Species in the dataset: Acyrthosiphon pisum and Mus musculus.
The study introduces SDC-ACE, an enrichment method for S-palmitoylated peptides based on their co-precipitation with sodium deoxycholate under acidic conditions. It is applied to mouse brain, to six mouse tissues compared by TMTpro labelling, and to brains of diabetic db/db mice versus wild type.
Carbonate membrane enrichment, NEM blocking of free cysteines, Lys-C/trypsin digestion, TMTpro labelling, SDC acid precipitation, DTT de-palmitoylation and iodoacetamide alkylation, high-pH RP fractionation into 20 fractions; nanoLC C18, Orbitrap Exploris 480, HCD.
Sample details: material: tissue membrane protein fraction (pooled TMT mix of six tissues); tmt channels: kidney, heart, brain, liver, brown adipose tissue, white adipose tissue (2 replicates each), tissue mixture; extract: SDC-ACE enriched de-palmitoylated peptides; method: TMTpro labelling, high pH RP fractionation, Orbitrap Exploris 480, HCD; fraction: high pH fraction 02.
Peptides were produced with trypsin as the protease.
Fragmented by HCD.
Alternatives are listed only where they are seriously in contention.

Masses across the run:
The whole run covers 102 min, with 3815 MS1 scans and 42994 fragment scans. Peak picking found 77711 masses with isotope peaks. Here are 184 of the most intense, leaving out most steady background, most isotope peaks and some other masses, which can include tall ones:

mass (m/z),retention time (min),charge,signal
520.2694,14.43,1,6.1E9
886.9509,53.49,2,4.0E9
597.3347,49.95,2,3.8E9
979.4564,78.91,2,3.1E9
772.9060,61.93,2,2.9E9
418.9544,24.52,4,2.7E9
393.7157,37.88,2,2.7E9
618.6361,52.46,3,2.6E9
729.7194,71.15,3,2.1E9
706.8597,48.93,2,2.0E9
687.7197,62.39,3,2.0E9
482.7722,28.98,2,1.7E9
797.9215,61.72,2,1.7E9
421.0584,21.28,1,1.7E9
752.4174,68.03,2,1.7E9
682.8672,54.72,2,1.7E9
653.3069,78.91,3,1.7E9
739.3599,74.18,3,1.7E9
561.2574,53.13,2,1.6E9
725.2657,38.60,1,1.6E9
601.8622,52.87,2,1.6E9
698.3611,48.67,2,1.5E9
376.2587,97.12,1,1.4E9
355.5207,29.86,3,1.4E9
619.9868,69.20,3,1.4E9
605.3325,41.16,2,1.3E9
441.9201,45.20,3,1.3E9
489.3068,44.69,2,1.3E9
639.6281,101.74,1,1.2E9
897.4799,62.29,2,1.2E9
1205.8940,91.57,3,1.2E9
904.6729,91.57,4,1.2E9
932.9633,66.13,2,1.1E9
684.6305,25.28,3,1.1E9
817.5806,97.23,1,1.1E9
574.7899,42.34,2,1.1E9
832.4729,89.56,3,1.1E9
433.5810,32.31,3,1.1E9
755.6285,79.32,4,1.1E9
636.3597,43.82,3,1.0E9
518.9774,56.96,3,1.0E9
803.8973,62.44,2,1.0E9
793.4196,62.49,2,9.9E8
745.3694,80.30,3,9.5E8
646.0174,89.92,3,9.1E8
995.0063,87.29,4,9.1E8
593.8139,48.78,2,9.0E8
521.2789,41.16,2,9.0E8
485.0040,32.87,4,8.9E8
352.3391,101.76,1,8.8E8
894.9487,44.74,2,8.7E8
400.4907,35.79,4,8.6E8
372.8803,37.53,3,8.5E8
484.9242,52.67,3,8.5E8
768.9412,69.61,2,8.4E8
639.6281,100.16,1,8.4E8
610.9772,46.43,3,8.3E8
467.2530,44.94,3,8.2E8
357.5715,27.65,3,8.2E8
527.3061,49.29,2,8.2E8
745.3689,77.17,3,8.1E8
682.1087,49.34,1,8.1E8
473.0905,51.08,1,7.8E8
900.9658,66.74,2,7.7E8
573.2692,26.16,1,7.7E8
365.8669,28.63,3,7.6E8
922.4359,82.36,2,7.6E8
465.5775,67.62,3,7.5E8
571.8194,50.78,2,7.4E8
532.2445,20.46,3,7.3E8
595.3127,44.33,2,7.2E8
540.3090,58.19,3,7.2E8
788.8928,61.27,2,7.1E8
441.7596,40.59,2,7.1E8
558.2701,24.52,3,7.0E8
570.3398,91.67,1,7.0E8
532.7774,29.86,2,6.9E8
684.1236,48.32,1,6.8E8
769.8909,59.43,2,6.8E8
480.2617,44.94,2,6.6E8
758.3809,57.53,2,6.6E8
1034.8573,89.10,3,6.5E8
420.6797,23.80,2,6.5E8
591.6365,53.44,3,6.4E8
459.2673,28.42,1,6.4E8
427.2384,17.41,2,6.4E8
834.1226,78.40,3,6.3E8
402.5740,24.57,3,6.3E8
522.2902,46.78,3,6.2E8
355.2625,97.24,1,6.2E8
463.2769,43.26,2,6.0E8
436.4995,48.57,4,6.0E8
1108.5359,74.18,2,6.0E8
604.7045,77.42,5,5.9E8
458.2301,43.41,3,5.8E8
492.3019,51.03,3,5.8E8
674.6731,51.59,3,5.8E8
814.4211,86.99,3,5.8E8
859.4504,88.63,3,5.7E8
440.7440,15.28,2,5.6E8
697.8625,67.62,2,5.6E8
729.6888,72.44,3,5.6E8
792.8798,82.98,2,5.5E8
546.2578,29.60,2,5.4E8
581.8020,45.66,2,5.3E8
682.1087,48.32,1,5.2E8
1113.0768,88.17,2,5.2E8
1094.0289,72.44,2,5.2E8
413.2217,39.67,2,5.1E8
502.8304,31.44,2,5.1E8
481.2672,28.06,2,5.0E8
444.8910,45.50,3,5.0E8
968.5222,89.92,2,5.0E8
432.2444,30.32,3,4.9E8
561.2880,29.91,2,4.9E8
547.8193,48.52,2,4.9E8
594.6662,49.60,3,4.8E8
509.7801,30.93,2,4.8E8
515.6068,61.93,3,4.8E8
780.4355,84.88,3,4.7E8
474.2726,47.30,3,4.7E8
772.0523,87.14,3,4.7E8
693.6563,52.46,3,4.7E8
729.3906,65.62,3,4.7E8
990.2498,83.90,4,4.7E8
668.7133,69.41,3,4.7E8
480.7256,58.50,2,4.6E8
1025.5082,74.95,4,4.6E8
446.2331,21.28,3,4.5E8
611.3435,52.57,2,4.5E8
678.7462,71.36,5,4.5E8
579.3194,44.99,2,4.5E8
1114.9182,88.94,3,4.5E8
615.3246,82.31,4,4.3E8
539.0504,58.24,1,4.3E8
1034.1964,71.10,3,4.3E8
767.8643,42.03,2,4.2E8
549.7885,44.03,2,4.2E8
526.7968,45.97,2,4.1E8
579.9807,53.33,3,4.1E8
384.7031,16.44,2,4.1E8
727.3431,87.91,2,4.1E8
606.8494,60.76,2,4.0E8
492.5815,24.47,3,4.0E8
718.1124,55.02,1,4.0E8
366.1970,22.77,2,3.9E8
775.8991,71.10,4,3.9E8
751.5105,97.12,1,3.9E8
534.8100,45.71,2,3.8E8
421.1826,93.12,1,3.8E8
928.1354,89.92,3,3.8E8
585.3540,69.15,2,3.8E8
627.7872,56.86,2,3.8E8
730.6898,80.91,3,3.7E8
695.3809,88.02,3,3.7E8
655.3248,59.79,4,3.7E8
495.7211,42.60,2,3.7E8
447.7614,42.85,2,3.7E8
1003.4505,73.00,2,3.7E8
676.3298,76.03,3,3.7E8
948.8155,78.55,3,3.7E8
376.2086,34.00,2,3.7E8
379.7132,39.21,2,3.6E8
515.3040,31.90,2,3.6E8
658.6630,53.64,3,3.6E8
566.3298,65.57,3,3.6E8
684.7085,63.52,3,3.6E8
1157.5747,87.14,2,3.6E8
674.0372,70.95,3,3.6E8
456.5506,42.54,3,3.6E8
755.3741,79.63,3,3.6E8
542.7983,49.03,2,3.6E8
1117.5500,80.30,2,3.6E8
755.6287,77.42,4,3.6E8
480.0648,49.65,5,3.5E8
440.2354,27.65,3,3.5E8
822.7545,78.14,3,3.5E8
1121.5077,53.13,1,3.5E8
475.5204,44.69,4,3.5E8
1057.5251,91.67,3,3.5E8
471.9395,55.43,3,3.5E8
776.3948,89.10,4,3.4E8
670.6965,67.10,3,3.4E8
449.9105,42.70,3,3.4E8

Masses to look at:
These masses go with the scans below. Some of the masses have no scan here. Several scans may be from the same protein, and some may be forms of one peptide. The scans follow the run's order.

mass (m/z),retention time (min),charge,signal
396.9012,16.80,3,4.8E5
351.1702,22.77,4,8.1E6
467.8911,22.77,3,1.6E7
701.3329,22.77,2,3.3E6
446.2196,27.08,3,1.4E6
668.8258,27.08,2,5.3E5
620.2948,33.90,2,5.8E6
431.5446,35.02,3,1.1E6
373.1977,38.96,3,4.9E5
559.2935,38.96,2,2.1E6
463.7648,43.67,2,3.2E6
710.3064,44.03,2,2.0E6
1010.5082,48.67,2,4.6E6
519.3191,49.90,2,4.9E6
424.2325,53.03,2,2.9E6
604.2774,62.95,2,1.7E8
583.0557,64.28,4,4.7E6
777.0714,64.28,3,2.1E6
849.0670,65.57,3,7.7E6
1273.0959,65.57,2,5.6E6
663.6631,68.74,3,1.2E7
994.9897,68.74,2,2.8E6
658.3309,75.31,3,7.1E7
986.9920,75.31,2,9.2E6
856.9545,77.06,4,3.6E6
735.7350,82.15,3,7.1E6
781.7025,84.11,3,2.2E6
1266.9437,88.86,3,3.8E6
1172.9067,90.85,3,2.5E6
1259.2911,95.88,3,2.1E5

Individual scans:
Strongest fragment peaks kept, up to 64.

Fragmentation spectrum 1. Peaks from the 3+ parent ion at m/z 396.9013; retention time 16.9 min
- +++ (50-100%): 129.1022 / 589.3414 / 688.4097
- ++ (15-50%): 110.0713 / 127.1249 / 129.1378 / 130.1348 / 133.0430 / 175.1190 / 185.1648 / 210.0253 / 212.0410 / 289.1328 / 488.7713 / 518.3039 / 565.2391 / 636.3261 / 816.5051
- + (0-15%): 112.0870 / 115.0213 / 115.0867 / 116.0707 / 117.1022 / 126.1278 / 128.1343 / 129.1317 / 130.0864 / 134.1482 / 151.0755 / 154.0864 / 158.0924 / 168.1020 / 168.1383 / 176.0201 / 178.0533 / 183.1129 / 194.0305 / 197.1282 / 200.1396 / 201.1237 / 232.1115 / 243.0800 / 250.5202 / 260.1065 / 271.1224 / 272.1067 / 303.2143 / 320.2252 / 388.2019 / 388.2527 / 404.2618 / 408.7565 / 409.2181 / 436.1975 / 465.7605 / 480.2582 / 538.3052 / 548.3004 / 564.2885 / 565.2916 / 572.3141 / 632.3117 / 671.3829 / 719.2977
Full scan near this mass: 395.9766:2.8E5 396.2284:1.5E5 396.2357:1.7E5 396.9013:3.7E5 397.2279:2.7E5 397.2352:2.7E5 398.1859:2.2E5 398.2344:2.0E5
Peptide call: LVC[Carbamidomethyl]KVANTKR [very strong, 99%]
Source protein: Myomesin 2 (Myom2, Q14BI5)
Peak annotations: [(175.1190, "y1"), (303.2143, "y2"), (404.2618, "y3"), (518.3039, "y4"), (589.3414, "y5"), (688.4097, "y6"), (816.5051, "y7"), (408.7565, "y7^2"), (488.7713, "y8^2"), (538.3052, "y9^2"), (158.0924, "y1-17"), (572.3141, "y5-17"), (480.2582, "y8-17^2"), (185.1648, "a2"), (388.2019, "int VC[Carbamidomethyl]K"), (112.0870, "imm R-17"), (133.0430, "imm C(cam)")]

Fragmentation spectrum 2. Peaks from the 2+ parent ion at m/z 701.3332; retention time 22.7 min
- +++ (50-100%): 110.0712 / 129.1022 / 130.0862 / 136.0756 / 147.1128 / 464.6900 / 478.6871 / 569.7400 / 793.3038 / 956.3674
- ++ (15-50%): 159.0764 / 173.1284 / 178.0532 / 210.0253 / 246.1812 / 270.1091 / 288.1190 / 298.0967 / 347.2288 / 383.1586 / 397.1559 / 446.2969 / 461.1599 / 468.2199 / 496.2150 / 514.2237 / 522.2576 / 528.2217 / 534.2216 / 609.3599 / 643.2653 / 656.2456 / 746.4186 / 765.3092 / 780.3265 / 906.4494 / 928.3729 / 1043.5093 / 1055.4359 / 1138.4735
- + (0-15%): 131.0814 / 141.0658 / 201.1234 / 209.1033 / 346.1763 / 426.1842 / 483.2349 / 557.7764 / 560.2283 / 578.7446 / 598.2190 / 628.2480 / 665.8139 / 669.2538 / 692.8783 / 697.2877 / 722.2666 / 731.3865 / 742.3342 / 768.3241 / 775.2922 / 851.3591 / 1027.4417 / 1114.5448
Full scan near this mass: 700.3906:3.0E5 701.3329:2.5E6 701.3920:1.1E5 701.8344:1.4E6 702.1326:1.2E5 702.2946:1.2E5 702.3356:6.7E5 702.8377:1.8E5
Peptide call: ASEAHC[Carbamidomethyl]HYVTVK [very strong, 99%]
Source protein: Peroxisomal acyl-coenzyme A oxidase 1 (Acox1, Q9R0H0)
Peak annotations: [(147.1128, "y1"), (246.1812, "y2"), (347.2288, "y3"), (446.2969, "y4"), (609.3599, "y5"), (746.4186, "y6"), (906.4494, "y7"), (1043.5093, "y8"), (522.2576, "y8^2"), (1114.5448, "y9"), (557.7764, "y9^2"), (665.8139, "y11^2"), (159.0764, "b2"), (288.1190, "b3"), (496.2150, "b5"), (656.2456, "b6"), (793.3038, "b7"), (397.1559, "b7^2"), (956.3674, "b8"), (478.6871, "b8^2"), (1055.4359, "b9"), (528.2217, "b9^2"), (578.7446, "b10^2"), (129.1022, "y1-18"), (130.0862, "y1-17"), (141.0658, "b2-18"), (270.1091, "b3-18"), (775.2922, "b7-18"), (1138.4735, "b10-18"), (569.7400, "b10-18^2"), (131.0814, "a2"), (468.2199, "a5"), (628.2480, "a6"), (765.3092, "a7"), (928.3729, "a8"), (1027.4417, "a9"), (173.1284, "int VT-28"), (201.1234, "int VT"), (209.1033, "int AH"), (298.0967, "int HC[Carbamidomethyl]"), (461.1599, "int C[Carbamidomethyl]HY"), (560.2283, "int C[Carbamidomethyl]HYV"), (598.2190, "int HC[Carbamidomethyl]HY"), (110.0712, "imm H"), (136.0756, "imm Y")]

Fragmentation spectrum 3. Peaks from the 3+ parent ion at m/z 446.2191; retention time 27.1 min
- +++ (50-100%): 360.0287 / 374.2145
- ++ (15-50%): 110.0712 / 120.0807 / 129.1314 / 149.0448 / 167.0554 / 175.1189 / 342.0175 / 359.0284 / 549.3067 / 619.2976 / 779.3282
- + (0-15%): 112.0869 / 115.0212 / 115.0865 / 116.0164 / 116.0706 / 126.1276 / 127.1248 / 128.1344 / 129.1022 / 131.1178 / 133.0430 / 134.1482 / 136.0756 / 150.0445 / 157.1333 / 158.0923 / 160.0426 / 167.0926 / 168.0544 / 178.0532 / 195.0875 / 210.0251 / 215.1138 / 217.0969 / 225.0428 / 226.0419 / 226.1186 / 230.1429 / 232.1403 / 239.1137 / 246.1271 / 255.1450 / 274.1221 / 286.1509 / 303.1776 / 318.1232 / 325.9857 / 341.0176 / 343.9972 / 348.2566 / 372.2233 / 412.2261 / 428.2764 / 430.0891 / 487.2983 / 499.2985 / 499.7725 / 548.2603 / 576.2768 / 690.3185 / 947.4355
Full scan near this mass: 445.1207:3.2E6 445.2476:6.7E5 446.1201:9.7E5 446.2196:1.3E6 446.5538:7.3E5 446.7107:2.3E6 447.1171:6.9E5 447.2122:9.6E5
Peptide call: FNKGENC[Carbamidomethyl]IAAGR [very strong, 99%]
Source protein: Cytosolic 10-formyltetrahydrofolate dehydrogenase (Aldh1l1, Q8R0Y6) (or a close relative)
Peak annotations: [(175.1189, "y1"), (232.1403, "y2"), (303.1776, "y3"), (374.2145, "y4"), (487.2983, "y5"), (947.4355, "y9"), (576.2768, "b5"), (690.3185, "b6"), (158.0923, "y1-17"), (215.1138, "y2-17"), (286.1509, "y3-17"), (112.0869, "imm R-17"), (120.0807, "imm F"), (133.0430, "imm C(cam)")]

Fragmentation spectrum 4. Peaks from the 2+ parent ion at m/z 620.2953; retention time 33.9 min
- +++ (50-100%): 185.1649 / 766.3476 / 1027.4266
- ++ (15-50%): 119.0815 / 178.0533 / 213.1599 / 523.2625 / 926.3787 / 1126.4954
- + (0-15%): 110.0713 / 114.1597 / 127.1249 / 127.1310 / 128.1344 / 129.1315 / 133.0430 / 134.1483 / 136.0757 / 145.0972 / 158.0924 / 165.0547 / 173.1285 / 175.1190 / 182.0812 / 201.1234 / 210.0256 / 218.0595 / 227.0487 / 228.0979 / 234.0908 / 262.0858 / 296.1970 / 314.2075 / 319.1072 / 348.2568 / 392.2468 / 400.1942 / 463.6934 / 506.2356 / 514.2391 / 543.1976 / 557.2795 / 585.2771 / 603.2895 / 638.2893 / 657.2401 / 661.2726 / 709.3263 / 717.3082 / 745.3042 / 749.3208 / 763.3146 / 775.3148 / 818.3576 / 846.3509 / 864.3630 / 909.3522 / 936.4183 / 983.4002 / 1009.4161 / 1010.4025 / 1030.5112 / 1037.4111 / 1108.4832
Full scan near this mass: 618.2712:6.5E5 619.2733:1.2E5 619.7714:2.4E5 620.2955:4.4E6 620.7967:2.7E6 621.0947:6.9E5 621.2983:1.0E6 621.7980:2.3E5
Peptide call: IVTC[Carbamidomethyl]GADRNAY [very strong, 99%]
Source protein: Actin-related protein 2/3 complex subunit 1A (Arpc1a, Q9R0Q6)
Peak annotations: [(182.0812, "y1"), (523.2625, "y4"), (638.2893, "y5"), (709.3263, "y6"), (766.3476, "y7"), (926.3787, "y8"), (463.6934, "y8^2"), (1027.4266, "y9"), (1126.4954, "y10"), (213.1599, "b2"), (314.2075, "b3"), (506.2356, "y4-17"), (749.3208, "y7-17"), (909.3522, "y8-17"), (1009.4161, "y9-18"), (1010.4025, "y9-17"), (1108.4832, "y10-18"), (296.1970, "b3-18"), (185.1649, "a2"), (173.1285, "int VT-28"), (201.1234, "int VT"), (218.0595, "int C[Carbamidomethyl]G"), (234.0908, "int TC[Carbamidomethyl]-28"), (262.0858, "int TC[Carbamidomethyl]"), (319.1072, "int TC[Carbamidomethyl]G"), (400.1942, "int GADR"), (133.0430, "imm C(cam)"), (136.0757, "imm Y")]

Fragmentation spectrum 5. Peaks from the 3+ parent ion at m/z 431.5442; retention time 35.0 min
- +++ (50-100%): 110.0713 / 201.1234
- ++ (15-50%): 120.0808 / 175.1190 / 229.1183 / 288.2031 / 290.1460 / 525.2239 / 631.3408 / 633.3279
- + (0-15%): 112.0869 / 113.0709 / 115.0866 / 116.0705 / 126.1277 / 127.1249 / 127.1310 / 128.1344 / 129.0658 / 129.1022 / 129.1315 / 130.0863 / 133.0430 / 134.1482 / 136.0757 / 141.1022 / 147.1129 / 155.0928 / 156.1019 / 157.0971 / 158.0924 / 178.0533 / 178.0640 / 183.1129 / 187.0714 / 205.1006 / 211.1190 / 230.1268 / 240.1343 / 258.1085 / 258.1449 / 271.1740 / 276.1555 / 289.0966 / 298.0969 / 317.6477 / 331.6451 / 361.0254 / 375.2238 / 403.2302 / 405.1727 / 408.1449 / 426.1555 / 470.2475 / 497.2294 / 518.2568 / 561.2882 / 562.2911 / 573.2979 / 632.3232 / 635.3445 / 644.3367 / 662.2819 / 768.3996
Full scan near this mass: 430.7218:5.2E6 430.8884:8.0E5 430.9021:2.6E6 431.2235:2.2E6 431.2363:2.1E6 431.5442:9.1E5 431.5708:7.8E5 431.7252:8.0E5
Peptide call: HC[Carbamidomethyl]QVHLLDDR [very strong, 99%]
Source protein: FERM domain-containing protein 4B (Frmd4b, Q920B0)
Peak annotations: [(175.1190, "y1"), (290.1460, "y2"), (405.1727, "y3"), (518.2568, "y4"), (631.3408, "y5"), (768.3996, "y6"), (298.0969, "b2"), (426.1555, "b3"), (525.2239, "b4"), (662.2819, "b5"), (331.6451, "b5^2"), (158.0924, "y1-17"), (408.1449, "b3-18"), (497.2294, "a4"), (110.0713, "imm H"), (112.0869, "imm R-17"), (133.0430, "imm C(cam)")]

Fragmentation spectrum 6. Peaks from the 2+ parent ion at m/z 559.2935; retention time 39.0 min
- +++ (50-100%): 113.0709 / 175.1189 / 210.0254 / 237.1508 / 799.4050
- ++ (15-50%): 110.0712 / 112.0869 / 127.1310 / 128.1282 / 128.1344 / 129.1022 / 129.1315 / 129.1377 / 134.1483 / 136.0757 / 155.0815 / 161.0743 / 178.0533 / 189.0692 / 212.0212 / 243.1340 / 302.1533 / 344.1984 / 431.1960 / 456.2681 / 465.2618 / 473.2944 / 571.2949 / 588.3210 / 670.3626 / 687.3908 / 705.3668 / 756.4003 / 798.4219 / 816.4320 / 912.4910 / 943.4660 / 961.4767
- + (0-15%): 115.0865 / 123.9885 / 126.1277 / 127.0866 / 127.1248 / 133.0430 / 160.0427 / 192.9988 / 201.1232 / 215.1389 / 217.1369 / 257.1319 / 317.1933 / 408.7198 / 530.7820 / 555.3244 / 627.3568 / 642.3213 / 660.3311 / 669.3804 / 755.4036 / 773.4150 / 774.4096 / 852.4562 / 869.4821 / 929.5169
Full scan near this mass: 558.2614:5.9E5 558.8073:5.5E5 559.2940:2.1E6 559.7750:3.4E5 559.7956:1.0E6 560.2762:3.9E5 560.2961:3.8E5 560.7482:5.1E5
Peptide call: GMIEVDAARR [very strong, 99%]
Source protein: Serine/threonine-protein kinase BRSK2 (Brsk2, Q69Z98)
Peak annotations: [(175.1189, "y1"), (473.2944, "y4"), (588.3210, "y5"), (687.3908, "y6"), (344.1984, "y6^2"), (816.4320, "y7"), (408.7198, "y7^2"), (929.5169, "y8"), (465.2618, "y8^2"), (530.7820, "y9^2"), (189.0692, "b2"), (302.1533, "b3"), (431.1960, "b4"), (943.4660, "b9"), (456.2681, "y4-17"), (571.2949, "y5-17"), (669.3804, "y6-18"), (670.3626, "y6-17"), (798.4219, "y7-18"), (799.4050, "y7-17"), (912.4910, "y8-17"), (161.0743, "a2"), (215.1389, "int IE-28"), (243.1340, "int IE"), (112.0869, "imm R-17")]

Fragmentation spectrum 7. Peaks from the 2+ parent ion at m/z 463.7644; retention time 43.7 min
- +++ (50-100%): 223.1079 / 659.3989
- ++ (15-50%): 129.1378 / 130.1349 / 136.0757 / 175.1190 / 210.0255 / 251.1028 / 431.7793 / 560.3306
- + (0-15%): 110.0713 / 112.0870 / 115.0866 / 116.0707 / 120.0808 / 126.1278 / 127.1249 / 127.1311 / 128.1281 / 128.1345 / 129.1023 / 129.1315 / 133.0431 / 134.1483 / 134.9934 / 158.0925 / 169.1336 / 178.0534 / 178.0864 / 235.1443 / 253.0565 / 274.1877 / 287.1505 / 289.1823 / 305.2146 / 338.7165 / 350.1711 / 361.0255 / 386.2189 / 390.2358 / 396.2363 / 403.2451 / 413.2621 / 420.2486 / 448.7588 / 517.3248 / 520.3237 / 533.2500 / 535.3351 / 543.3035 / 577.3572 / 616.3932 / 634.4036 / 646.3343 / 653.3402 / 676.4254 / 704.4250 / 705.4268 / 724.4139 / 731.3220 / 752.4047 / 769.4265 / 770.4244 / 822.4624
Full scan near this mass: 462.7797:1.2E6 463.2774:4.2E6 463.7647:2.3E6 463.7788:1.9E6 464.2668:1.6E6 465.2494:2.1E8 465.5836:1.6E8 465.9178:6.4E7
Peptide call: SYVFRVR [strong, 95%]
Source protein: Myomesin 2 (Myom2, Q14BI5) (or a close relative)
Peak annotations: [(175.1190, "y1"), (274.1877, "y2"), (577.3572, "y4"), (289.1823, "y4^2"), (676.4254, "y5"), (338.7165, "y5^2"), (420.2486, "y6^2"), (251.1028, "b2"), (350.1711, "b3"), (653.3402, "b5"), (752.4047, "b6"), (158.0925, "y1-17"), (413.2621, "y3-17"), (560.3306, "y4-17"), (659.3989, "y5-17"), (822.4624, "y6-17"), (223.1079, "a2"), (724.4139, "a6"), (403.2451, "int VFR"), (112.0870, "imm R-17"), (120.0808, "imm F"), (136.0757, "imm Y")]

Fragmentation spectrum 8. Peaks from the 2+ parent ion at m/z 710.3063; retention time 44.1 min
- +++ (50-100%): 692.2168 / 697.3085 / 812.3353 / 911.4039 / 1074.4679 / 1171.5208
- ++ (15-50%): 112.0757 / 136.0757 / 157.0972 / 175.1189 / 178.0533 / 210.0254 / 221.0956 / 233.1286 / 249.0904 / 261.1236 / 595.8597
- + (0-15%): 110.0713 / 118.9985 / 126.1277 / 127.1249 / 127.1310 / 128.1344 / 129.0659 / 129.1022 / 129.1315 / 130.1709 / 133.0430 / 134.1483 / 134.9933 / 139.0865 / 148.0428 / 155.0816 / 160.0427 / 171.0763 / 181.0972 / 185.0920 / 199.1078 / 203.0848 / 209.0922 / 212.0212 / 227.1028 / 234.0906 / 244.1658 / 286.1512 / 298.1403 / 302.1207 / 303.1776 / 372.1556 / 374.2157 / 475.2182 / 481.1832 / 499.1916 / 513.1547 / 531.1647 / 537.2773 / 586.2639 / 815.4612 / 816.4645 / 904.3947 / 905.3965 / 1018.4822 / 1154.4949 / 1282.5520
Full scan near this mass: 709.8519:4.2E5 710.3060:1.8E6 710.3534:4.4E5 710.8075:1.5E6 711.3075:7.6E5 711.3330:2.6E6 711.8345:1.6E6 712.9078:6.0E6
Peptide call: M[Oxidation]TPYVDC[Carbamidomethyl]YAQR [very strong, 99%]
Source protein: Cytochrome c oxidase subunit 4 isoform 2, mitochondrial (Cox4i2, Q91W29)
Peak annotations: [(175.1189, "y1"), (303.1776, "y2"), (374.2157, "y3"), (537.2773, "y4"), (697.3085, "y5"), (812.3353, "y6"), (911.4039, "y7"), (1074.4679, "y8"), (1171.5208, "y9"), (586.2639, "y9^2"), (249.0904, "b2"), (286.1512, "y2-17"), (1154.4949, "y9-17"), (185.0920, "b2-64"), (221.0956, "a2"), (181.0972, "int TP-18"), (199.1078, "int TP"), (233.1286, "int PY-28"), (261.1236, "int PY"), (475.2182, "int PYVD"), (133.0430, "imm C(cam)"), (136.0757, "imm Y")]

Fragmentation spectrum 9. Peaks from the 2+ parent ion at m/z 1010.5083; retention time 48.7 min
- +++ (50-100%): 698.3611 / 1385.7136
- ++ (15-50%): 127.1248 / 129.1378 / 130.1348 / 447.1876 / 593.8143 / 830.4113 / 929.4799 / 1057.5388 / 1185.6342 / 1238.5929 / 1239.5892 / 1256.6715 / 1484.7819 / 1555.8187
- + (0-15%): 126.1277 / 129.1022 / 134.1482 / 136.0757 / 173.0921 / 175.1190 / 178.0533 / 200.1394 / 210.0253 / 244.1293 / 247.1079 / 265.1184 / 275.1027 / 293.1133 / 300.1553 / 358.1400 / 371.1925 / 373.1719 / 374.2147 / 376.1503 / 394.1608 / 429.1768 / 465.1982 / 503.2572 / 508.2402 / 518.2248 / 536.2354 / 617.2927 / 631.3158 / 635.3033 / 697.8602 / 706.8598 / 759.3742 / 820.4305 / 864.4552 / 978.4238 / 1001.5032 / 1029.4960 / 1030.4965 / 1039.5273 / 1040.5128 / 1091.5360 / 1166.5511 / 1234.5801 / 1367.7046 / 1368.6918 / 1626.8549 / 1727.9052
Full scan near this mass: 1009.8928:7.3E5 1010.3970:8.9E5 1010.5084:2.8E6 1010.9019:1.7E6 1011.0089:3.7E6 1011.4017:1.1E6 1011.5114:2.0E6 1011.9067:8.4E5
Peptide call: EYTAAVEAKQVAQQEAQR [very strong, 99%]
Source protein: Prohibitin-2 (Phb2, O35129)
Peak annotations: [(175.1190, "y1"), (374.2147, "y3"), (503.2572, "y4"), (631.3158, "y5"), (759.3742, "y6"), (830.4113, "y7"), (929.4799, "y8"), (1057.5388, "y9"), (1185.6342, "y10"), (1256.6715, "y11"), (1385.7136, "y12"), (1484.7819, "y13"), (1555.8187, "y14"), (1626.8549, "y15"), (1727.9052, "y16"), (864.4552, "y16^2"), (293.1133, "b2"), (394.1608, "b3"), (465.1982, "b4"), (536.2354, "b5"), (635.3033, "b6"), (1091.5360, "b10"), (1039.5273, "y9-18"), (1040.5128, "y9-17"), (1367.7046, "y12-18"), (1368.6918, "y12-17"), (275.1027, "b2-18"), (376.1503, "b3-18"), (447.1876, "b4-18"), (518.2248, "b5-18"), (617.2927, "b6-18"), (265.1184, "a2"), (508.2402, "a5"), (1001.5032, "p-18^2"), (173.0921, "int TA"), (200.1394, "int AK"), (244.1293, "int TAA"), (300.1553, "int AVE"), (371.1925, "int AAVE"), (136.0757, "imm Y")]

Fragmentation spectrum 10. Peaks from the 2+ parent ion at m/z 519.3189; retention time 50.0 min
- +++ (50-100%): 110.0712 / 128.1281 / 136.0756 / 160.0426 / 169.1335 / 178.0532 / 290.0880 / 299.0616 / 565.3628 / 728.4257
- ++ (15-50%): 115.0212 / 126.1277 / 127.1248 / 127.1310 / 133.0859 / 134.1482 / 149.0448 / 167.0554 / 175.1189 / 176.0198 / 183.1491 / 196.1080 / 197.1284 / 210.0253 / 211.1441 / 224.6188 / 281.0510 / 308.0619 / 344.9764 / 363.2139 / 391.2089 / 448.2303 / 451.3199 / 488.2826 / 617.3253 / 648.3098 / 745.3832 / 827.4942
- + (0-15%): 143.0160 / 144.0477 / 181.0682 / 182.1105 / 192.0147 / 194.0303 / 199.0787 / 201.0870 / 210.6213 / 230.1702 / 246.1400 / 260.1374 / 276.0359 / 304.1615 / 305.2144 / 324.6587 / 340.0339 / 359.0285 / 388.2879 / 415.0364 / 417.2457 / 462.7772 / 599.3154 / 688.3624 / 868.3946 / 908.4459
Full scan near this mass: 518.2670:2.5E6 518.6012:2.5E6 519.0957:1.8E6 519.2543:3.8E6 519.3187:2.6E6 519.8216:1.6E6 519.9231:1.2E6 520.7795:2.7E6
Peptide call: unknown

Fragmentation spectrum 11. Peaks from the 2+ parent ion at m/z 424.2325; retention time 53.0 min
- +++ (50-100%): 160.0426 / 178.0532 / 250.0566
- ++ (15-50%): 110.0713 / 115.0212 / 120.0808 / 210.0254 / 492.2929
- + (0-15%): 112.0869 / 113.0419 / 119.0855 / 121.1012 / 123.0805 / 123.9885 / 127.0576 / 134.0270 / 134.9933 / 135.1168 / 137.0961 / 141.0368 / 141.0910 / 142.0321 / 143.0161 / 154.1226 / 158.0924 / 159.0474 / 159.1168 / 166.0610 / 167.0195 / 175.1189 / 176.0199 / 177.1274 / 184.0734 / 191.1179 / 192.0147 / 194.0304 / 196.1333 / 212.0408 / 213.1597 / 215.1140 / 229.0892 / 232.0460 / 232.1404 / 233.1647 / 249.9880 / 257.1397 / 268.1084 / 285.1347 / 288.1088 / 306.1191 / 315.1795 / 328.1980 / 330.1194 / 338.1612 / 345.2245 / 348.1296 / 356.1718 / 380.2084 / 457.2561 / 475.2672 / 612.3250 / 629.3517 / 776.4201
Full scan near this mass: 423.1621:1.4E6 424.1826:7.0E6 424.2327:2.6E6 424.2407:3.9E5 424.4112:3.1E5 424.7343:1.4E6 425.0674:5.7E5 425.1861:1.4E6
Peptide call: AFHFLGR [very strong, 99%]
Source protein: Peroxisomal acyl-coenzyme A oxidase 1 (Acox1, Q9R0H0)
Peak annotations: [(175.1189, "y1"), (232.1404, "y2"), (345.2245, "y3"), (492.2929, "y4"), (629.3517, "y5"), (315.1795, "y5^2"), (776.4201, "y6"), (356.1718, "b3"), (158.0924, "y1-17"), (215.1140, "y2-17"), (328.1980, "y3-17"), (475.2672, "y4-17"), (612.3250, "y5-17"), (338.1612, "b3-18"), (191.1179, "a2"), (110.0713, "imm H"), (112.0869, "imm R-17"), (120.0808, "imm F")]

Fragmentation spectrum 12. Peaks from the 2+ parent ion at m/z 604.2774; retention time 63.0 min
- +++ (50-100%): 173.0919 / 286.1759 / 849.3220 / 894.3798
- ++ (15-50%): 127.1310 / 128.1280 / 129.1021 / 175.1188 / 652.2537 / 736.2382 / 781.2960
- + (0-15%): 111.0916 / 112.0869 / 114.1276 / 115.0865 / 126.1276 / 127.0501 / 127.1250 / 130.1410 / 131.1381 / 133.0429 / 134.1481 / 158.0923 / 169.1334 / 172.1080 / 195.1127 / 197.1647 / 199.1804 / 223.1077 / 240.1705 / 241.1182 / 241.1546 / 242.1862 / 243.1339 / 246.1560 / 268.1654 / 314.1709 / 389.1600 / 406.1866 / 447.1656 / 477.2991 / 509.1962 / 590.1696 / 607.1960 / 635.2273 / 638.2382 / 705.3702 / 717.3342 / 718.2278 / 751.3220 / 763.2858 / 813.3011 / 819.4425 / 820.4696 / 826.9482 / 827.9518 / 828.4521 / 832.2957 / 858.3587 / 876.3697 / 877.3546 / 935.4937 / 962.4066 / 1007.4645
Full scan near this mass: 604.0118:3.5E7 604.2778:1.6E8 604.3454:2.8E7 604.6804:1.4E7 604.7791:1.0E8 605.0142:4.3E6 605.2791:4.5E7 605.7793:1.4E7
Peptide call: no reliable match

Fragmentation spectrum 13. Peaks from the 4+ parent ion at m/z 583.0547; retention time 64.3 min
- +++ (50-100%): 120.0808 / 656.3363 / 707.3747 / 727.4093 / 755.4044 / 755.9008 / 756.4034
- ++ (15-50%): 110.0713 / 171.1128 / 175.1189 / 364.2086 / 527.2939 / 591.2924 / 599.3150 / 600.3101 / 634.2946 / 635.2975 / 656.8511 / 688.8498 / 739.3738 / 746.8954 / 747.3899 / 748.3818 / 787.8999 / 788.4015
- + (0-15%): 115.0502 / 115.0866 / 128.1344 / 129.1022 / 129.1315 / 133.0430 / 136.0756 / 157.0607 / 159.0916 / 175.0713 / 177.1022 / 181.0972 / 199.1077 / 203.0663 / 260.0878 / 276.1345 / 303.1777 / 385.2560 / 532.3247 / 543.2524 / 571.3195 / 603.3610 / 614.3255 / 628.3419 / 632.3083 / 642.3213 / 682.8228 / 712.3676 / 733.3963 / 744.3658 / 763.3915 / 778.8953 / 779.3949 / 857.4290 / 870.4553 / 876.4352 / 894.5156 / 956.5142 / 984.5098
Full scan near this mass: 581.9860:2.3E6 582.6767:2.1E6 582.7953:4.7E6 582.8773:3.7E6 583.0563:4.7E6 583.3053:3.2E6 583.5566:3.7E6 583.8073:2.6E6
Peptide call: IAREEGVPTLWRGC[Carbamidomethyl]IPTM[Oxidation]AR [strong, 90%]
Source protein: Mitochondrial 2-oxoglutarate/malate carrier protein (Slc25a11, Q9CR62)
Peak annotations: [(175.1189, "y1"), (591.2924, "y5"), (632.3083, "y10^2"), (688.8498, "y11^2"), (739.3738, "y12^2"), (787.8999, "y13^2"), (599.3150, "b5"), (656.3363, "b6"), (755.4044, "b7"), (733.3963, "b13^2"), (527.2939, "y5-64"), (600.3101, "y10-64^2"), (656.8511, "y11-64^2"), (707.3747, "y12-64^2"), (755.9008, "y13-64^2"), (778.8953, "y13-18^2"), (857.4290, "y15-17^2"), (571.3195, "a5"), (628.3419, "a6"), (727.4093, "a7"), (133.0430, "imm C(cam)"), (159.0916, "imm W"), (756.4034, "y13-64^2 iso1"), (779.3949, "y13-18^2 iso1"), (788.4015, "y13^2 iso1")]

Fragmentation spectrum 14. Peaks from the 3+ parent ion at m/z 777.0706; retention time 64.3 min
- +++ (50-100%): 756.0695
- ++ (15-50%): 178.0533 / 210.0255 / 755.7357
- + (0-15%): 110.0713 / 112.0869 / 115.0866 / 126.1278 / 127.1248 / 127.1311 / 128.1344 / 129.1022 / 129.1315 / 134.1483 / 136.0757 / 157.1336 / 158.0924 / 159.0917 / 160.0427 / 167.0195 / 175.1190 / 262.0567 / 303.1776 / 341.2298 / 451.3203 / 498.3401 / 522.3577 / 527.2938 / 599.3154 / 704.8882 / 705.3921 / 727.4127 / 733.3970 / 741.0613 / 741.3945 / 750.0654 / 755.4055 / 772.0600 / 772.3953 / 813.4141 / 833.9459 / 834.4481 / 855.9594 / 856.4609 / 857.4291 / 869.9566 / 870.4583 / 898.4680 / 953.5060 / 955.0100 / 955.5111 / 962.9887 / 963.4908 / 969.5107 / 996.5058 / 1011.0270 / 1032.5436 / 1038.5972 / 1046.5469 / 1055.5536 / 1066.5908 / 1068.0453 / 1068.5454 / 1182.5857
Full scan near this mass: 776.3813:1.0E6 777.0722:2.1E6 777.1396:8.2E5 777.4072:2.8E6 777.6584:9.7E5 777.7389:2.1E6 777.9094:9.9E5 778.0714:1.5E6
The same neutral mass as scan 13, in a different charge state and at about the same time. Recurring here: that scan's b5, b7, b13^2 and y1.
Peptide call: IAREEGVPTLWRGC[Carbamidomethyl]IPTM[Oxidation]AR [strong, 90%]
Source protein: Mitochondrial 2-oxoglutarate/malate carrier protein (Slc25a11, Q9CR62)
Peak annotations: [(175.1190, "y1"), (341.2298, "b3"), (599.3154, "b5"), (755.4055, "b7"), (953.5060, "b9"), (1066.5908, "b10"), (704.8882, "b12^2"), (733.3970, "b13^2"), (813.4141, "b14^2"), (869.9566, "b15^2"), (158.0924, "y1-17"), (527.2938, "y5-64"), (857.4291, "y15-17^2"), (834.4481, "b8-18"), (157.1336, "a2"), (727.4127, "a7"), (1038.5972, "a10"), (755.7357, "p-64^3"), (112.0869, "imm R-17"), (159.0917, "imm W"), (705.3921, "b12^2 iso1"), (756.0695, "p-64^3 iso1"), (870.4583, "b15^2 iso1")]

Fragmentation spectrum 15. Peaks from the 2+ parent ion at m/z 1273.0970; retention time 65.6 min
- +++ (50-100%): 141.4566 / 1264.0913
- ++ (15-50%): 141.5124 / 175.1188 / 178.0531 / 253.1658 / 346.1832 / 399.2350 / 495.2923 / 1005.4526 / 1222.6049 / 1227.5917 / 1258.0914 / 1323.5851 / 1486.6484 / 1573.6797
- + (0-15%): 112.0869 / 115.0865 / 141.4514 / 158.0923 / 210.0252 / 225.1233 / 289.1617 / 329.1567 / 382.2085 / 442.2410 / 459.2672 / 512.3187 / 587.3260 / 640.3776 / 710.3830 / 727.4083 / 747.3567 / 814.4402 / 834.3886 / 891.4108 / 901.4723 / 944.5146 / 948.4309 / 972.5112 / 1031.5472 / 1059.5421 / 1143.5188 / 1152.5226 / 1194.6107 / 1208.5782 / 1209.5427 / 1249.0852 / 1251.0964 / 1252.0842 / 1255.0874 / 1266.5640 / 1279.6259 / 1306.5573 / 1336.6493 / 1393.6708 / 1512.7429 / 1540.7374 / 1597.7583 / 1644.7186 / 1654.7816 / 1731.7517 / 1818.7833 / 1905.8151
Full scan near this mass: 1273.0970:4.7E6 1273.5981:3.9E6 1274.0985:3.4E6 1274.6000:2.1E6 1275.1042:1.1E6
Peptide call: [Acetyl]-SLRLQSSSASYGGGFGGGSC[Carbamidomethyl]QLGGGR [very strong, 99%]
Peak annotations: [(175.1188, "y1"), (289.1617, "y3"), (346.1832, "y4"), (459.2672, "y5"), (587.3260, "y6"), (747.3567, "y7"), (834.3886, "y8"), (891.4108, "y9"), (948.4309, "y10"), (1005.4526, "y11"), (1152.5226, "y12"), (1209.5427, "y13"), (1266.5640, "y14"), (1323.5851, "y15"), (1486.6484, "y16"), (1573.6797, "y17"), (1644.7186, "y18"), (1731.7517, "y19"), (1818.7833, "y20"), (1905.8151, "y21"), (1208.5782, "y25^2"), (399.2350, "b3"), (512.3187, "b4"), (640.3776, "b5"), (727.4083, "b6"), (814.4402, "b7"), (901.4723, "b8"), (972.5112, "b9"), (1059.5421, "b10"), (1222.6049, "b11"), (1279.6259, "b12"), (1336.6493, "b13"), (1393.6708, "b14"), (1540.7374, "b15"), (1597.7583, "b16"), (1654.7816, "b17"), (158.0923, "y1-17"), (329.1567, "y4-17"), (442.2410, "y5-17"), (1306.5573, "y15-17"), (1143.5188, "y24-17^2"), (225.1233, "b2-18"), (382.2085, "b3-17"), (495.2923, "b4-17"), (710.3830, "b6-17"), (944.5146, "a9"), (1031.5472, "a10"), (1194.6107, "a11"), (1512.7429, "a15"), (1264.0913, "p-18^2"), (112.0869, "imm R-17")]

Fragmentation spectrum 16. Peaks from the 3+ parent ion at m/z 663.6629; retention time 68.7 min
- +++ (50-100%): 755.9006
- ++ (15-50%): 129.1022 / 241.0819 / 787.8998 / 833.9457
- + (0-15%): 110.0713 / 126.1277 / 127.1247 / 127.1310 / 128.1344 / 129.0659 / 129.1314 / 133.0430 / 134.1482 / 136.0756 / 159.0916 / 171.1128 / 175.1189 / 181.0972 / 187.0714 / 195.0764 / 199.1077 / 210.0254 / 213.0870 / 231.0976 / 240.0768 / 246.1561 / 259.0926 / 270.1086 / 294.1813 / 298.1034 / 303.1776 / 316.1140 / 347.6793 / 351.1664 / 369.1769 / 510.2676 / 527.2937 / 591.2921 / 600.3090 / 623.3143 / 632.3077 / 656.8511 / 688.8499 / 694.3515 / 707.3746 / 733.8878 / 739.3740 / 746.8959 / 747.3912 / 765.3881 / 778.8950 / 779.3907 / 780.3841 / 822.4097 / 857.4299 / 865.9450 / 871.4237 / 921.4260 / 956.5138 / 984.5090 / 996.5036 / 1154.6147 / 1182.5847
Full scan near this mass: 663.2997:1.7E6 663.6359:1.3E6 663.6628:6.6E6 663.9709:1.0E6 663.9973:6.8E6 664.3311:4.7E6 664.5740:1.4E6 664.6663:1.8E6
Relative to scan 13, the neutral mass is about 340.22 Da lighter. Shared peaks include that scan's y1, y5, y10^2, y11^2, y12^2 and y13^2. Shifted by that mass: scan 13's b5 to 259.0926 (b2 here), b6 to 316.1140 (b3 here).
Peptide call: EEGVPTLWRGC[Carbamidomethyl]IPTM[Oxidation]AR [very strong, 99%]
Source protein: Mitochondrial 2-oxoglutarate/malate carrier protein (Slc25a11, Q9CR62)
Peak annotations: [(175.1189, "y1"), (246.1561, "y2"), (591.2921, "y5"), (921.4260, "y8"), (632.3077, "y10^2"), (688.8499, "y11^2"), (739.3740, "y12^2"), (787.8998, "y13^2"), (865.9450, "y15^2"), (259.0926, "b2"), (316.1140, "b3"), (527.2937, "y5-64"), (600.3090, "y10-64^2"), (656.8511, "y11-64^2"), (707.3746, "y12-64^2"), (755.9006, "y13-64^2"), (778.8950, "y13-18^2"), (779.3907, "y13-17^2"), (833.9457, "y15-64^2"), (857.4299, "y15-17^2"), (241.0819, "b2-18"), (298.1034, "b3-18"), (231.0976, "a2"), (133.0430, "imm C(cam)"), (159.0916, "imm W")]

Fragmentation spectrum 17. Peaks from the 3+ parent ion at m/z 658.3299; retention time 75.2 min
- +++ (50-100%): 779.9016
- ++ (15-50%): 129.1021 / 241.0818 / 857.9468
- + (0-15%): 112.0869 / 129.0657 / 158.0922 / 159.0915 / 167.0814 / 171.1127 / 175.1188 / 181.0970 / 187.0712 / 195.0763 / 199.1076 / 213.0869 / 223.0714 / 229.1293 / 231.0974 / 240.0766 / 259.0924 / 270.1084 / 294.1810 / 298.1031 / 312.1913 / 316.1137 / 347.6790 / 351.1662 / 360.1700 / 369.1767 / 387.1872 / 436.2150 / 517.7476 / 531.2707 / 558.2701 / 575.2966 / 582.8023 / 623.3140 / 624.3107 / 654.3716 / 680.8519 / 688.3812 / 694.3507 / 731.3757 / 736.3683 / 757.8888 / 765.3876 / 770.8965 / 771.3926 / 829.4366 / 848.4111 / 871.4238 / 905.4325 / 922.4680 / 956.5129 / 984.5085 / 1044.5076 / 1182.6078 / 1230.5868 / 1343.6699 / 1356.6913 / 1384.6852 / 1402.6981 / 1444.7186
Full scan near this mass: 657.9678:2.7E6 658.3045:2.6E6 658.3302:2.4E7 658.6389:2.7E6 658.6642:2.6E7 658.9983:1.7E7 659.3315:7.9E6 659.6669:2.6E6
Relative to scan 16, the neutral mass is about 16.00 Da lighter. The peaks in common include scan 16's b2, b3 and y1. Moved by the same mass, divided by the ion's charge: scan 16's y5 to 575.2966, y8 to 905.4325, y10^2 to 624.3107, y11^2 to 680.8519, y12^2 to 731.3757.
Peptide call: EEGVPTLWRGC[Carbamidomethyl]IPTMAR [very strong, 99%]
Source protein: Mitochondrial 2-oxoglutarate/malate carrier protein (Slc25a11, Q9CR62)
Peak annotations: [(175.1188, "y1"), (575.2966, "y5"), (688.3812, "y6"), (848.4111, "y7"), (905.4325, "y8"), (531.2707, "y9^2"), (624.3107, "y10^2"), (680.8519, "y11^2"), (731.3757, "y12^2"), (779.9016, "y13^2"), (829.4366, "y14^2"), (857.9468, "y15^2"), (922.4680, "y16^2"), (259.0924, "b2"), (316.1137, "b3"), (158.0922, "y1-17"), (229.1293, "y2-17"), (360.1700, "y3-17"), (558.2701, "y5-17"), (1044.5076, "y9-17"), (1230.5868, "y10-17"), (1343.6699, "y11-17"), (1444.7186, "y12-17"), (770.8965, "y13-18^2"), (771.3926, "y13-17^2"), (241.0818, "b2-18"), (298.1031, "b3-18"), (231.0974, "a2"), (171.1127, "int PT-28"), (181.0970, "int PT-18"), (187.0712, "int EG"), (199.1076, "int PT"), (294.1810, "int PTL-18"), (312.1913, "int PTL"), (654.3716, "int PTLWR"), (112.0869, "imm R-17"), (159.0915, "imm W")]

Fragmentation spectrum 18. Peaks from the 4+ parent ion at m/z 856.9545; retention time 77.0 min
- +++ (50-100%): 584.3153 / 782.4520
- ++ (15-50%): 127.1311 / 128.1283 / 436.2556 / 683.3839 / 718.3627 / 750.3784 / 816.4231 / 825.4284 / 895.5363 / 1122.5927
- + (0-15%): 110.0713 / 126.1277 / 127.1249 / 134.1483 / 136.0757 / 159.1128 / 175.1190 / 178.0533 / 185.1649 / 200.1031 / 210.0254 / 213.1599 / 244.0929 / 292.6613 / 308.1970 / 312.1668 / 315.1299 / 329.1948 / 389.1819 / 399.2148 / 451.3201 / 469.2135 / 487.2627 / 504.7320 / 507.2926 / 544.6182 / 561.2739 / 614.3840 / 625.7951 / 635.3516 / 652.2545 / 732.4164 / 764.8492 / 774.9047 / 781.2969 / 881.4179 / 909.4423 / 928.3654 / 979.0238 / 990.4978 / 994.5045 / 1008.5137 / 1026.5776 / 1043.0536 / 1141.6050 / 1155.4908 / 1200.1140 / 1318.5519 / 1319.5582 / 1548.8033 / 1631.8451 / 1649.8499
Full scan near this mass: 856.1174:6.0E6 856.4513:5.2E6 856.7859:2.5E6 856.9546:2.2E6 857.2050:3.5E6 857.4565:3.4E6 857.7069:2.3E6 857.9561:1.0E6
Peptide call: VLSANKHGLSDPSEITPPIQAQDMIVVPSAPGR [very strong, 99%]
Source protein: Myomesin 2 (Myom2, Q14BI5)
Peak annotations: [(175.1190, "y1"), (329.1948, "y3"), (487.2627, "y5"), (584.3153, "y6"), (292.6613, "y6^2"), (683.3839, "y7"), (782.4520, "y8"), (895.5363, "y9"), (1026.5776, "y10"), (1141.6050, "y11"), (213.1599, "b2"), (1122.5927, "b11"), (718.3627, "b14^2"), (1548.8033, "b15"), (774.9047, "b15^2"), (1649.8499, "b16"), (825.4284, "b16^2"), (979.0238, "b19^2"), (1043.0536, "b20^2"), (1200.1140, "b23^2"), (312.1668, "y3-17"), (732.4164, "b7-18"), (1631.8451, "b16-18"), (816.4231, "b16-18^2"), (185.1649, "a2"), (200.1031, "int QA"), (244.0929, "int QD"), (308.1970, "int PPI"), (315.1299, "int AQD"), (436.2556, "int PPIQ"), (507.2926, "int PPIQA"), (635.3516, "int PPIQAQ"), (110.0713, "imm H")]

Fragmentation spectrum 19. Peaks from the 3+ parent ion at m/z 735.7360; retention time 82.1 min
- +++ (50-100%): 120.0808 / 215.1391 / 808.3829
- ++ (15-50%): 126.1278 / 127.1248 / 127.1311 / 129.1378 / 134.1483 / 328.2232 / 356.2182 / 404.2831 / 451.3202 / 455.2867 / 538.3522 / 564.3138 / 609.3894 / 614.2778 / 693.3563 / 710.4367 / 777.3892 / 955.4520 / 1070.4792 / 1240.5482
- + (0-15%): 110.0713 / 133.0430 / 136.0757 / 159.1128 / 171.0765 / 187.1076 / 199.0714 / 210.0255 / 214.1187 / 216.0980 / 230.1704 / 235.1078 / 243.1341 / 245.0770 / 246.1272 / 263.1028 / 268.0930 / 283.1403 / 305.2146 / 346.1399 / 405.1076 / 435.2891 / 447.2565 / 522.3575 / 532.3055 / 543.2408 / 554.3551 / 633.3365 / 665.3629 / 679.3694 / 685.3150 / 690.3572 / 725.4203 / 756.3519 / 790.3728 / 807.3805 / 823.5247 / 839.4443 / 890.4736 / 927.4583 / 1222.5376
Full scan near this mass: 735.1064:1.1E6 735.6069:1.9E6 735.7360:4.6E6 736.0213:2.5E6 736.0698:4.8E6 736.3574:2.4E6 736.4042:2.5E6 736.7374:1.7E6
Peptide call: no reliable match

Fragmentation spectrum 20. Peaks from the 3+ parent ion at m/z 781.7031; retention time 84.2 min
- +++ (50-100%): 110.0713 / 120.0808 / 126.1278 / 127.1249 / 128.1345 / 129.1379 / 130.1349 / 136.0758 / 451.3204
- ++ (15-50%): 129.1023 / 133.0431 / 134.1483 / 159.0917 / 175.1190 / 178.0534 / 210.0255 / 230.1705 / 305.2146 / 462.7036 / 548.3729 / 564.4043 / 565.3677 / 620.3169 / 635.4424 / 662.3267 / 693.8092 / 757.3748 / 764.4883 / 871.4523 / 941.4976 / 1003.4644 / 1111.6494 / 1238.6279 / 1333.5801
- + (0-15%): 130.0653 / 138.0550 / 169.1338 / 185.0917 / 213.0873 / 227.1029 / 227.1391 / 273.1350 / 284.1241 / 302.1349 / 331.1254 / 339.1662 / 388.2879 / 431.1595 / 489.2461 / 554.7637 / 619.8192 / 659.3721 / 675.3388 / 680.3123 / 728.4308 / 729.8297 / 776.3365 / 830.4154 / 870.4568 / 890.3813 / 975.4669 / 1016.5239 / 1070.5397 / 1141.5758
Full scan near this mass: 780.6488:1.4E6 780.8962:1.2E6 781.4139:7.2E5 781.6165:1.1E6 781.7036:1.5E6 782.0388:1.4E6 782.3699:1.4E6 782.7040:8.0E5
Peptide call: ETAM[Oxidation]INWDQPAEAIHNW[Dioxidation]IR [strong, 85%]
Source protein: Cytosolic 10-formyltetrahydrofolate dehydrogenase (Aldh1l1, Q8R0Y6)
Peak annotations: [(175.1190, "y1"), (620.3169, "y4"), (757.3748, "y5"), (870.4568, "y6"), (941.4976, "y7"), (1070.5397, "y8"), (1141.5758, "y9"), (1238.6279, "y10"), (619.8192, "y10^2"), (302.1349, "b3"), (489.2461, "y3-17"), (675.3388, "y11-17^2"), (213.0873, "b2-18"), (284.1241, "b3-18"), (431.1595, "b4-18"), (110.0713, "imm H"), (159.0917, "imm W")]

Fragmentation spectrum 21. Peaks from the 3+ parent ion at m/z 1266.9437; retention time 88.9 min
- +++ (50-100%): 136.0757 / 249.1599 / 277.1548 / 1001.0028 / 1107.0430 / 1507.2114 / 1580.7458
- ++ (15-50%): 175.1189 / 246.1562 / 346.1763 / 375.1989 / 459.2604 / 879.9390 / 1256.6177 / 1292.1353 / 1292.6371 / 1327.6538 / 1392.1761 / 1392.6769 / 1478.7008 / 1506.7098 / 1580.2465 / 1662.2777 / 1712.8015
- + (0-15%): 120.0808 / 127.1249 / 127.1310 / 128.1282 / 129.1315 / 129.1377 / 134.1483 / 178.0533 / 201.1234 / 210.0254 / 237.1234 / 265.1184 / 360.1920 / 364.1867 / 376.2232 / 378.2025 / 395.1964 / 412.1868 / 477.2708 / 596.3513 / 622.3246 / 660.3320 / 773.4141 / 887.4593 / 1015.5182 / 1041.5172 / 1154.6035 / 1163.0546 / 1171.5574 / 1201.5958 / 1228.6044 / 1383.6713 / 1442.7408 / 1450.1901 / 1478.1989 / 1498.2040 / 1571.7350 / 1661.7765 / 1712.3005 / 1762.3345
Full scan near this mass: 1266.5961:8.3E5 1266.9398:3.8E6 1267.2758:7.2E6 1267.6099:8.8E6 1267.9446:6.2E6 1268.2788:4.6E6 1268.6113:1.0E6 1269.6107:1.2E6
Peptide call: LYVTYFGGDEAAGLEPDLEC[Carbamidomethyl]RQIWQNLGLDEAR [very strong, 99%]
Source protein: Alanine--tRNA ligase, cytoplasmic (Aars1, Q8BGQ7)
Peak annotations: [(175.1189, "y1"), (246.1562, "y2"), (375.1989, "y3"), (660.3320, "y6"), (773.4141, "y7"), (887.4593, "y8"), (1015.5182, "y9"), (1201.5958, "y10"), (1442.7408, "y12"), (879.9390, "y14^2"), (1001.0028, "y16^2"), (1107.0430, "y18^2"), (1171.5574, "y19^2"), (1256.6177, "y21^2"), (1292.1353, "y22^2"), (1327.6538, "y23^2"), (1392.1761, "y24^2"), (1478.1989, "y26^2"), (1506.7098, "y27^2"), (1580.2465, "y28^2"), (1661.7765, "y29^2"), (1712.3005, "y30^2"), (277.1548, "b2"), (376.2232, "b3"), (477.2708, "b4"), (1712.8015, "b30^2"), (378.2025, "y7-18^2"), (1163.0546, "y19-17^2"), (1498.2040, "y27-17^2"), (1571.7350, "y28-17^2"), (459.2604, "b4-18"), (622.3246, "b5-18"), (249.1599, "a2"), (201.1234, "int VT"), (237.1234, "int TY-28"), (265.1184, "int TY"), (346.1763, "int YVT-18"), (364.1867, "int YVT"), (412.1868, "int TYF"), (120.0808, "imm F"), (136.0757, "imm Y"), (1292.6371, "y22^2 iso1"), (1392.6769, "y24^2 iso1"), (1478.7008, "y26^2 iso1"), (1507.2114, "y27^2 iso1"), (1580.7458, "y28^2 iso1"), (1662.2777, "y29^2 iso1")]

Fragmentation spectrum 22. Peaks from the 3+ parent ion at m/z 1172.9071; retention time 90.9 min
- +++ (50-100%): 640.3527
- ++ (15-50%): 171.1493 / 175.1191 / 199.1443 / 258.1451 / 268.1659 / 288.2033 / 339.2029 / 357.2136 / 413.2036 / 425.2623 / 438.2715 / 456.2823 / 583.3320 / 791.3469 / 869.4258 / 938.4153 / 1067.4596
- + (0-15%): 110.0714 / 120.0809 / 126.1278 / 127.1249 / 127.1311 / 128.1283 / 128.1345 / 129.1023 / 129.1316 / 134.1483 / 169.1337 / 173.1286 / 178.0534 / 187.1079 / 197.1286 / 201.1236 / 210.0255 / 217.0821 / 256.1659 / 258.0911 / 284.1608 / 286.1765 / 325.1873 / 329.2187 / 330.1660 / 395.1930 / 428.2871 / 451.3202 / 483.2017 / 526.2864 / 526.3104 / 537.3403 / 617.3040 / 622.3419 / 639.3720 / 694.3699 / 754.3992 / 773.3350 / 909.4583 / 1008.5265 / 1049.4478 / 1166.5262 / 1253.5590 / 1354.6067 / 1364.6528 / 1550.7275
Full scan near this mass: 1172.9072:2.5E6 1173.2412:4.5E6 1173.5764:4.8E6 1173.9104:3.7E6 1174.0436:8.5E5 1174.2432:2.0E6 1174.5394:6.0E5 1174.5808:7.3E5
Peptide call: VVSIGVPVSELLDDPC[Carbamidomethyl]GPAGSLTSVEFC[Trioxidation]GGTHLR [weak, 40%]
Source protein: Alanine--tRNA ligase, cytoplasmic (Aars1, Q8BGQ7), if the peptide is right
Peak annotations: [(175.1191, "y1"), (288.2033, "y2"), (425.2623, "y3"), (526.3104, "y4"), (583.3320, "y5"), (640.3527, "y6"), (791.3469, "y7"), (938.4153, "y8"), (1067.4596, "y9"), (1166.5262, "y10"), (1253.5590, "y11"), (1354.6067, "y12"), (199.1443, "b2"), (286.1765, "b3"), (456.2823, "b5"), (622.3419, "y6-18"), (773.3350, "y7-18"), (1049.4478, "y9-18"), (1550.7275, "y30-18^2"), (268.1659, "b3-18"), (438.2715, "b5-18"), (537.3403, "b6-18"), (171.1493, "a2"), (428.2871, "a5"), (169.1337, "int VP-28"), (173.1286, "int SI-28"), (187.1079, "int VS"), (197.1286, "int VP"), (201.1236, "int SI"), (217.0821, "int SE"), (258.0911, "int PC[Carbamidomethyl]"), (258.1451, "int SIG"), (284.1608, "int PVS"), (330.1660, "int SEL"), (357.2136, "int VSIG"), (413.2036, "int PVSE"), (483.2017, "int PC[Carbamidomethyl]GPA"), (526.2864, "int PVSEL"), (639.3720, "int PVSELL"), (110.0714, "imm H"), (120.0809, "imm F")]

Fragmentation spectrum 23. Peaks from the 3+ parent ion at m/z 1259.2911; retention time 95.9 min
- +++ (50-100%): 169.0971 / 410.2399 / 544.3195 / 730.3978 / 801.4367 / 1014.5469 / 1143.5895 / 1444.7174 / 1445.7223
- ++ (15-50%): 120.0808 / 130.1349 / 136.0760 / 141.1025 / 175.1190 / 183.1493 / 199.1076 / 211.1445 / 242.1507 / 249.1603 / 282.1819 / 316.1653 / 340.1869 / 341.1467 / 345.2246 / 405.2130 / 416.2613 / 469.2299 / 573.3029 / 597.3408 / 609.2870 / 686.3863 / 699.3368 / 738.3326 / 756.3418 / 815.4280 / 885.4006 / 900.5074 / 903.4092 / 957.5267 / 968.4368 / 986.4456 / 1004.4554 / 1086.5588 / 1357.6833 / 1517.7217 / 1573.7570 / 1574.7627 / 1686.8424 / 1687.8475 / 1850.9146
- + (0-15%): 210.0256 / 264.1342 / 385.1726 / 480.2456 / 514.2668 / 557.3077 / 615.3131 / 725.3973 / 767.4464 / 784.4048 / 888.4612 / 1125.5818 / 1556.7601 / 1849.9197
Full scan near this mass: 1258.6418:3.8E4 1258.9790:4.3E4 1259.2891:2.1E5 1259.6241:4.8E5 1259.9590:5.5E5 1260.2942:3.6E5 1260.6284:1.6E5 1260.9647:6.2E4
Peptide call: ADTPIEEFTPTPAFPALQYLESVDEGGVAWQAGLR [very strong, 98%]
Source protein: SH3 and multiple ankyrin repeat domains protein 2 (Shank2, Q80Z38)
Peak annotations: [(175.1190, "y1"), (345.2246, "y3"), (416.2613, "y4"), (544.3195, "y5"), (730.3978, "y6"), (801.4367, "y7"), (900.5074, "y8"), (957.5267, "y9"), (1014.5469, "y10"), (1143.5895, "y11"), (1357.6833, "y13"), (1444.7174, "y14"), (1573.7570, "y15"), (1686.8424, "y16"), (1849.9197, "y17"), (385.1726, "b4"), (756.3418, "b7"), (903.4092, "b8"), (1004.4554, "b9"), (1517.7217, "b14"), (784.4048, "y7-17"), (1125.5818, "y11-18"), (480.2456, "b5-18"), (609.2870, "b6-18"), (738.3326, "b7-18"), (885.4006, "b8-18"), (986.4456, "b9-18"), (141.1025, "int PA-28"), (169.0971, "int PA"), (183.1493, "int PI-28"), (199.1076, "int TP"), (211.1445, "int PI"), (242.1507, "int LQ"), (282.1819, "int PAL"), (316.1653, "int PAF"), (340.1869, "int PIE"), (405.2130, "int LQY"), (410.2399, "int PALQ"), (469.2299, "int PIEE"), (514.2668, "int PTPAF"), (573.3029, "int PALQY"), (597.3408, "int PAFPAL"), (686.3863, "int PALQYL"), (120.0808, "imm F"), (136.0760, "imm Y"), (1445.7223, "y14 iso1"), (1574.7627, "y15 iso1"), (1687.8475, "y16 iso1"), (1850.9146, "y17 iso1")]

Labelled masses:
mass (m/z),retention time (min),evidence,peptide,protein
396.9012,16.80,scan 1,LVC[Carbamidomethyl]KVANTKR,Myom2
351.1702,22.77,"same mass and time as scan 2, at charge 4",ASEAHC[Carbamidomethyl]HYVTVK,Acox1
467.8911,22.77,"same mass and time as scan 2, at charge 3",ASEAHC[Carbamidomethyl]HYVTVK,Acox1
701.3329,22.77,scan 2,ASEAHC[Carbamidomethyl]HYVTVK,Acox1
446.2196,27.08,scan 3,FNKGENC[Carbamidomethyl]IAAGR,Aldh1l1 (or a close relative)
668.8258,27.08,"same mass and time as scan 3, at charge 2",FNKGENC[Carbamidomethyl]IAAGR,Aldh1l1 (or a close relative)
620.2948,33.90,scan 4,IVTC[Carbamidomethyl]GADRNAY,Arpc1a
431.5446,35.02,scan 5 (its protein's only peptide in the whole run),HC[Carbamidomethyl]QVHLLDDR,Frmd4b (rests on one peptide)
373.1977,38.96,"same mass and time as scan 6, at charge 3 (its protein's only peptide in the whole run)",GMIEVDAARR,Brsk2 (rests on one peptide)
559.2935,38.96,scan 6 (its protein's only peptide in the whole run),GMIEVDAARR,Brsk2 (rests on one peptide)
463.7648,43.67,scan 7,SYVFRVR,Myom2 (or a close relative)
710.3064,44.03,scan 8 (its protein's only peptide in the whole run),M[Oxidation]TPYVDC[Carbamidomethyl]YAQR,Cox4i2 (rests on one peptide)
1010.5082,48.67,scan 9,EYTAAVEAKQVAQQEAQR,Phb2
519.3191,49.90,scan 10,unlabelled,-
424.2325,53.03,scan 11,AFHFLGR,Acox1
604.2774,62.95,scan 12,unlabelled,-
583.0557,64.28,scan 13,IAREEGVPTLWRGC[Carbamidomethyl]IPTM[Oxidation]AR,Slc25a11
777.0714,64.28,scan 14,IAREEGVPTLWRGC[Carbamidomethyl]IPTM[Oxidation]AR,Slc25a11
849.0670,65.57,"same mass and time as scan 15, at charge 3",[Acetyl]-SLRLQSSSASYGGGFGGGSC[Carbamidomethyl]QLGGGR,-
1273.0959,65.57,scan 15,[Acetyl]-SLRLQSSSASYGGGFGGGSC[Carbamidomethyl]QLGGGR,-
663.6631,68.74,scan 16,EEGVPTLWRGC[Carbamidomethyl]IPTM[Oxidation]AR,Slc25a11
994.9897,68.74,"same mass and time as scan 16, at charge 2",EEGVPTLWRGC[Carbamidomethyl]IPTM[Oxidation]AR,Slc25a11
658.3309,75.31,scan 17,EEGVPTLWRGC[Carbamidomethyl]IPTMAR,Slc25a11
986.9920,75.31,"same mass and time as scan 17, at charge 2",EEGVPTLWRGC[Carbamidomethyl]IPTMAR,Slc25a11
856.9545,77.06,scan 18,VLSANKHGLSDPSEITPPIQAQDMIVVPSAPGR,Myom2
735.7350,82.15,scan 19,unlabelled,-
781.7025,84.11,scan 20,ETAM[Oxidation]INWDQPAEAIHNW[Dioxidation]IR,Aldh1l1
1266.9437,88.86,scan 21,LYVTYFGGDEAAGLEPDLEC[Carbamidomethyl]RQIWQNLGLDEAR,Aars1
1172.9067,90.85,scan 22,VVSIGVPVSELLDDPC[Carbamidomethyl]GPAGSLTSVEFC[Trioxidation]GGTHLR (only a guess),"Aars1, if the peptide is right"
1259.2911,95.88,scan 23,ADTPIEEFTPTPAFPALQYLESVDEGGVAWQAGLR,Shank2

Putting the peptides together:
- Scans 1, 7 and 18: 3 peptides of Myomesin 2 (Myom2, Q14BI5). These scans cover residues 452-458, 585-617 and 1148-1157 of its 1463 residues. 1 of the peptides could also come from a close relative.
- Scans 2 and 11: 2 peptides of Peroxisomal acyl-coenzyme A oxidase 1 (Acox1, Q9R0H0). These scans cover residues 340-346 and 526-537 of its 661 residues.
- Scans 3 and 20: 2 peptides of Cytosolic 10-formyltetrahydrofolate dehydrogenase (Aldh1l1, Q8R0Y6). These scans cover residues 207-225 and 701-712 of its 902 residues. 1 of the peptides could also come from a close relative.
- Scans 13, 14, 16 and 17: 2 peptides of Mitochondrial 2-oxoglutarate/malate carrier protein (Slc25a11, Q9CR62). These scans cover residues 171-190 of its 314 residues.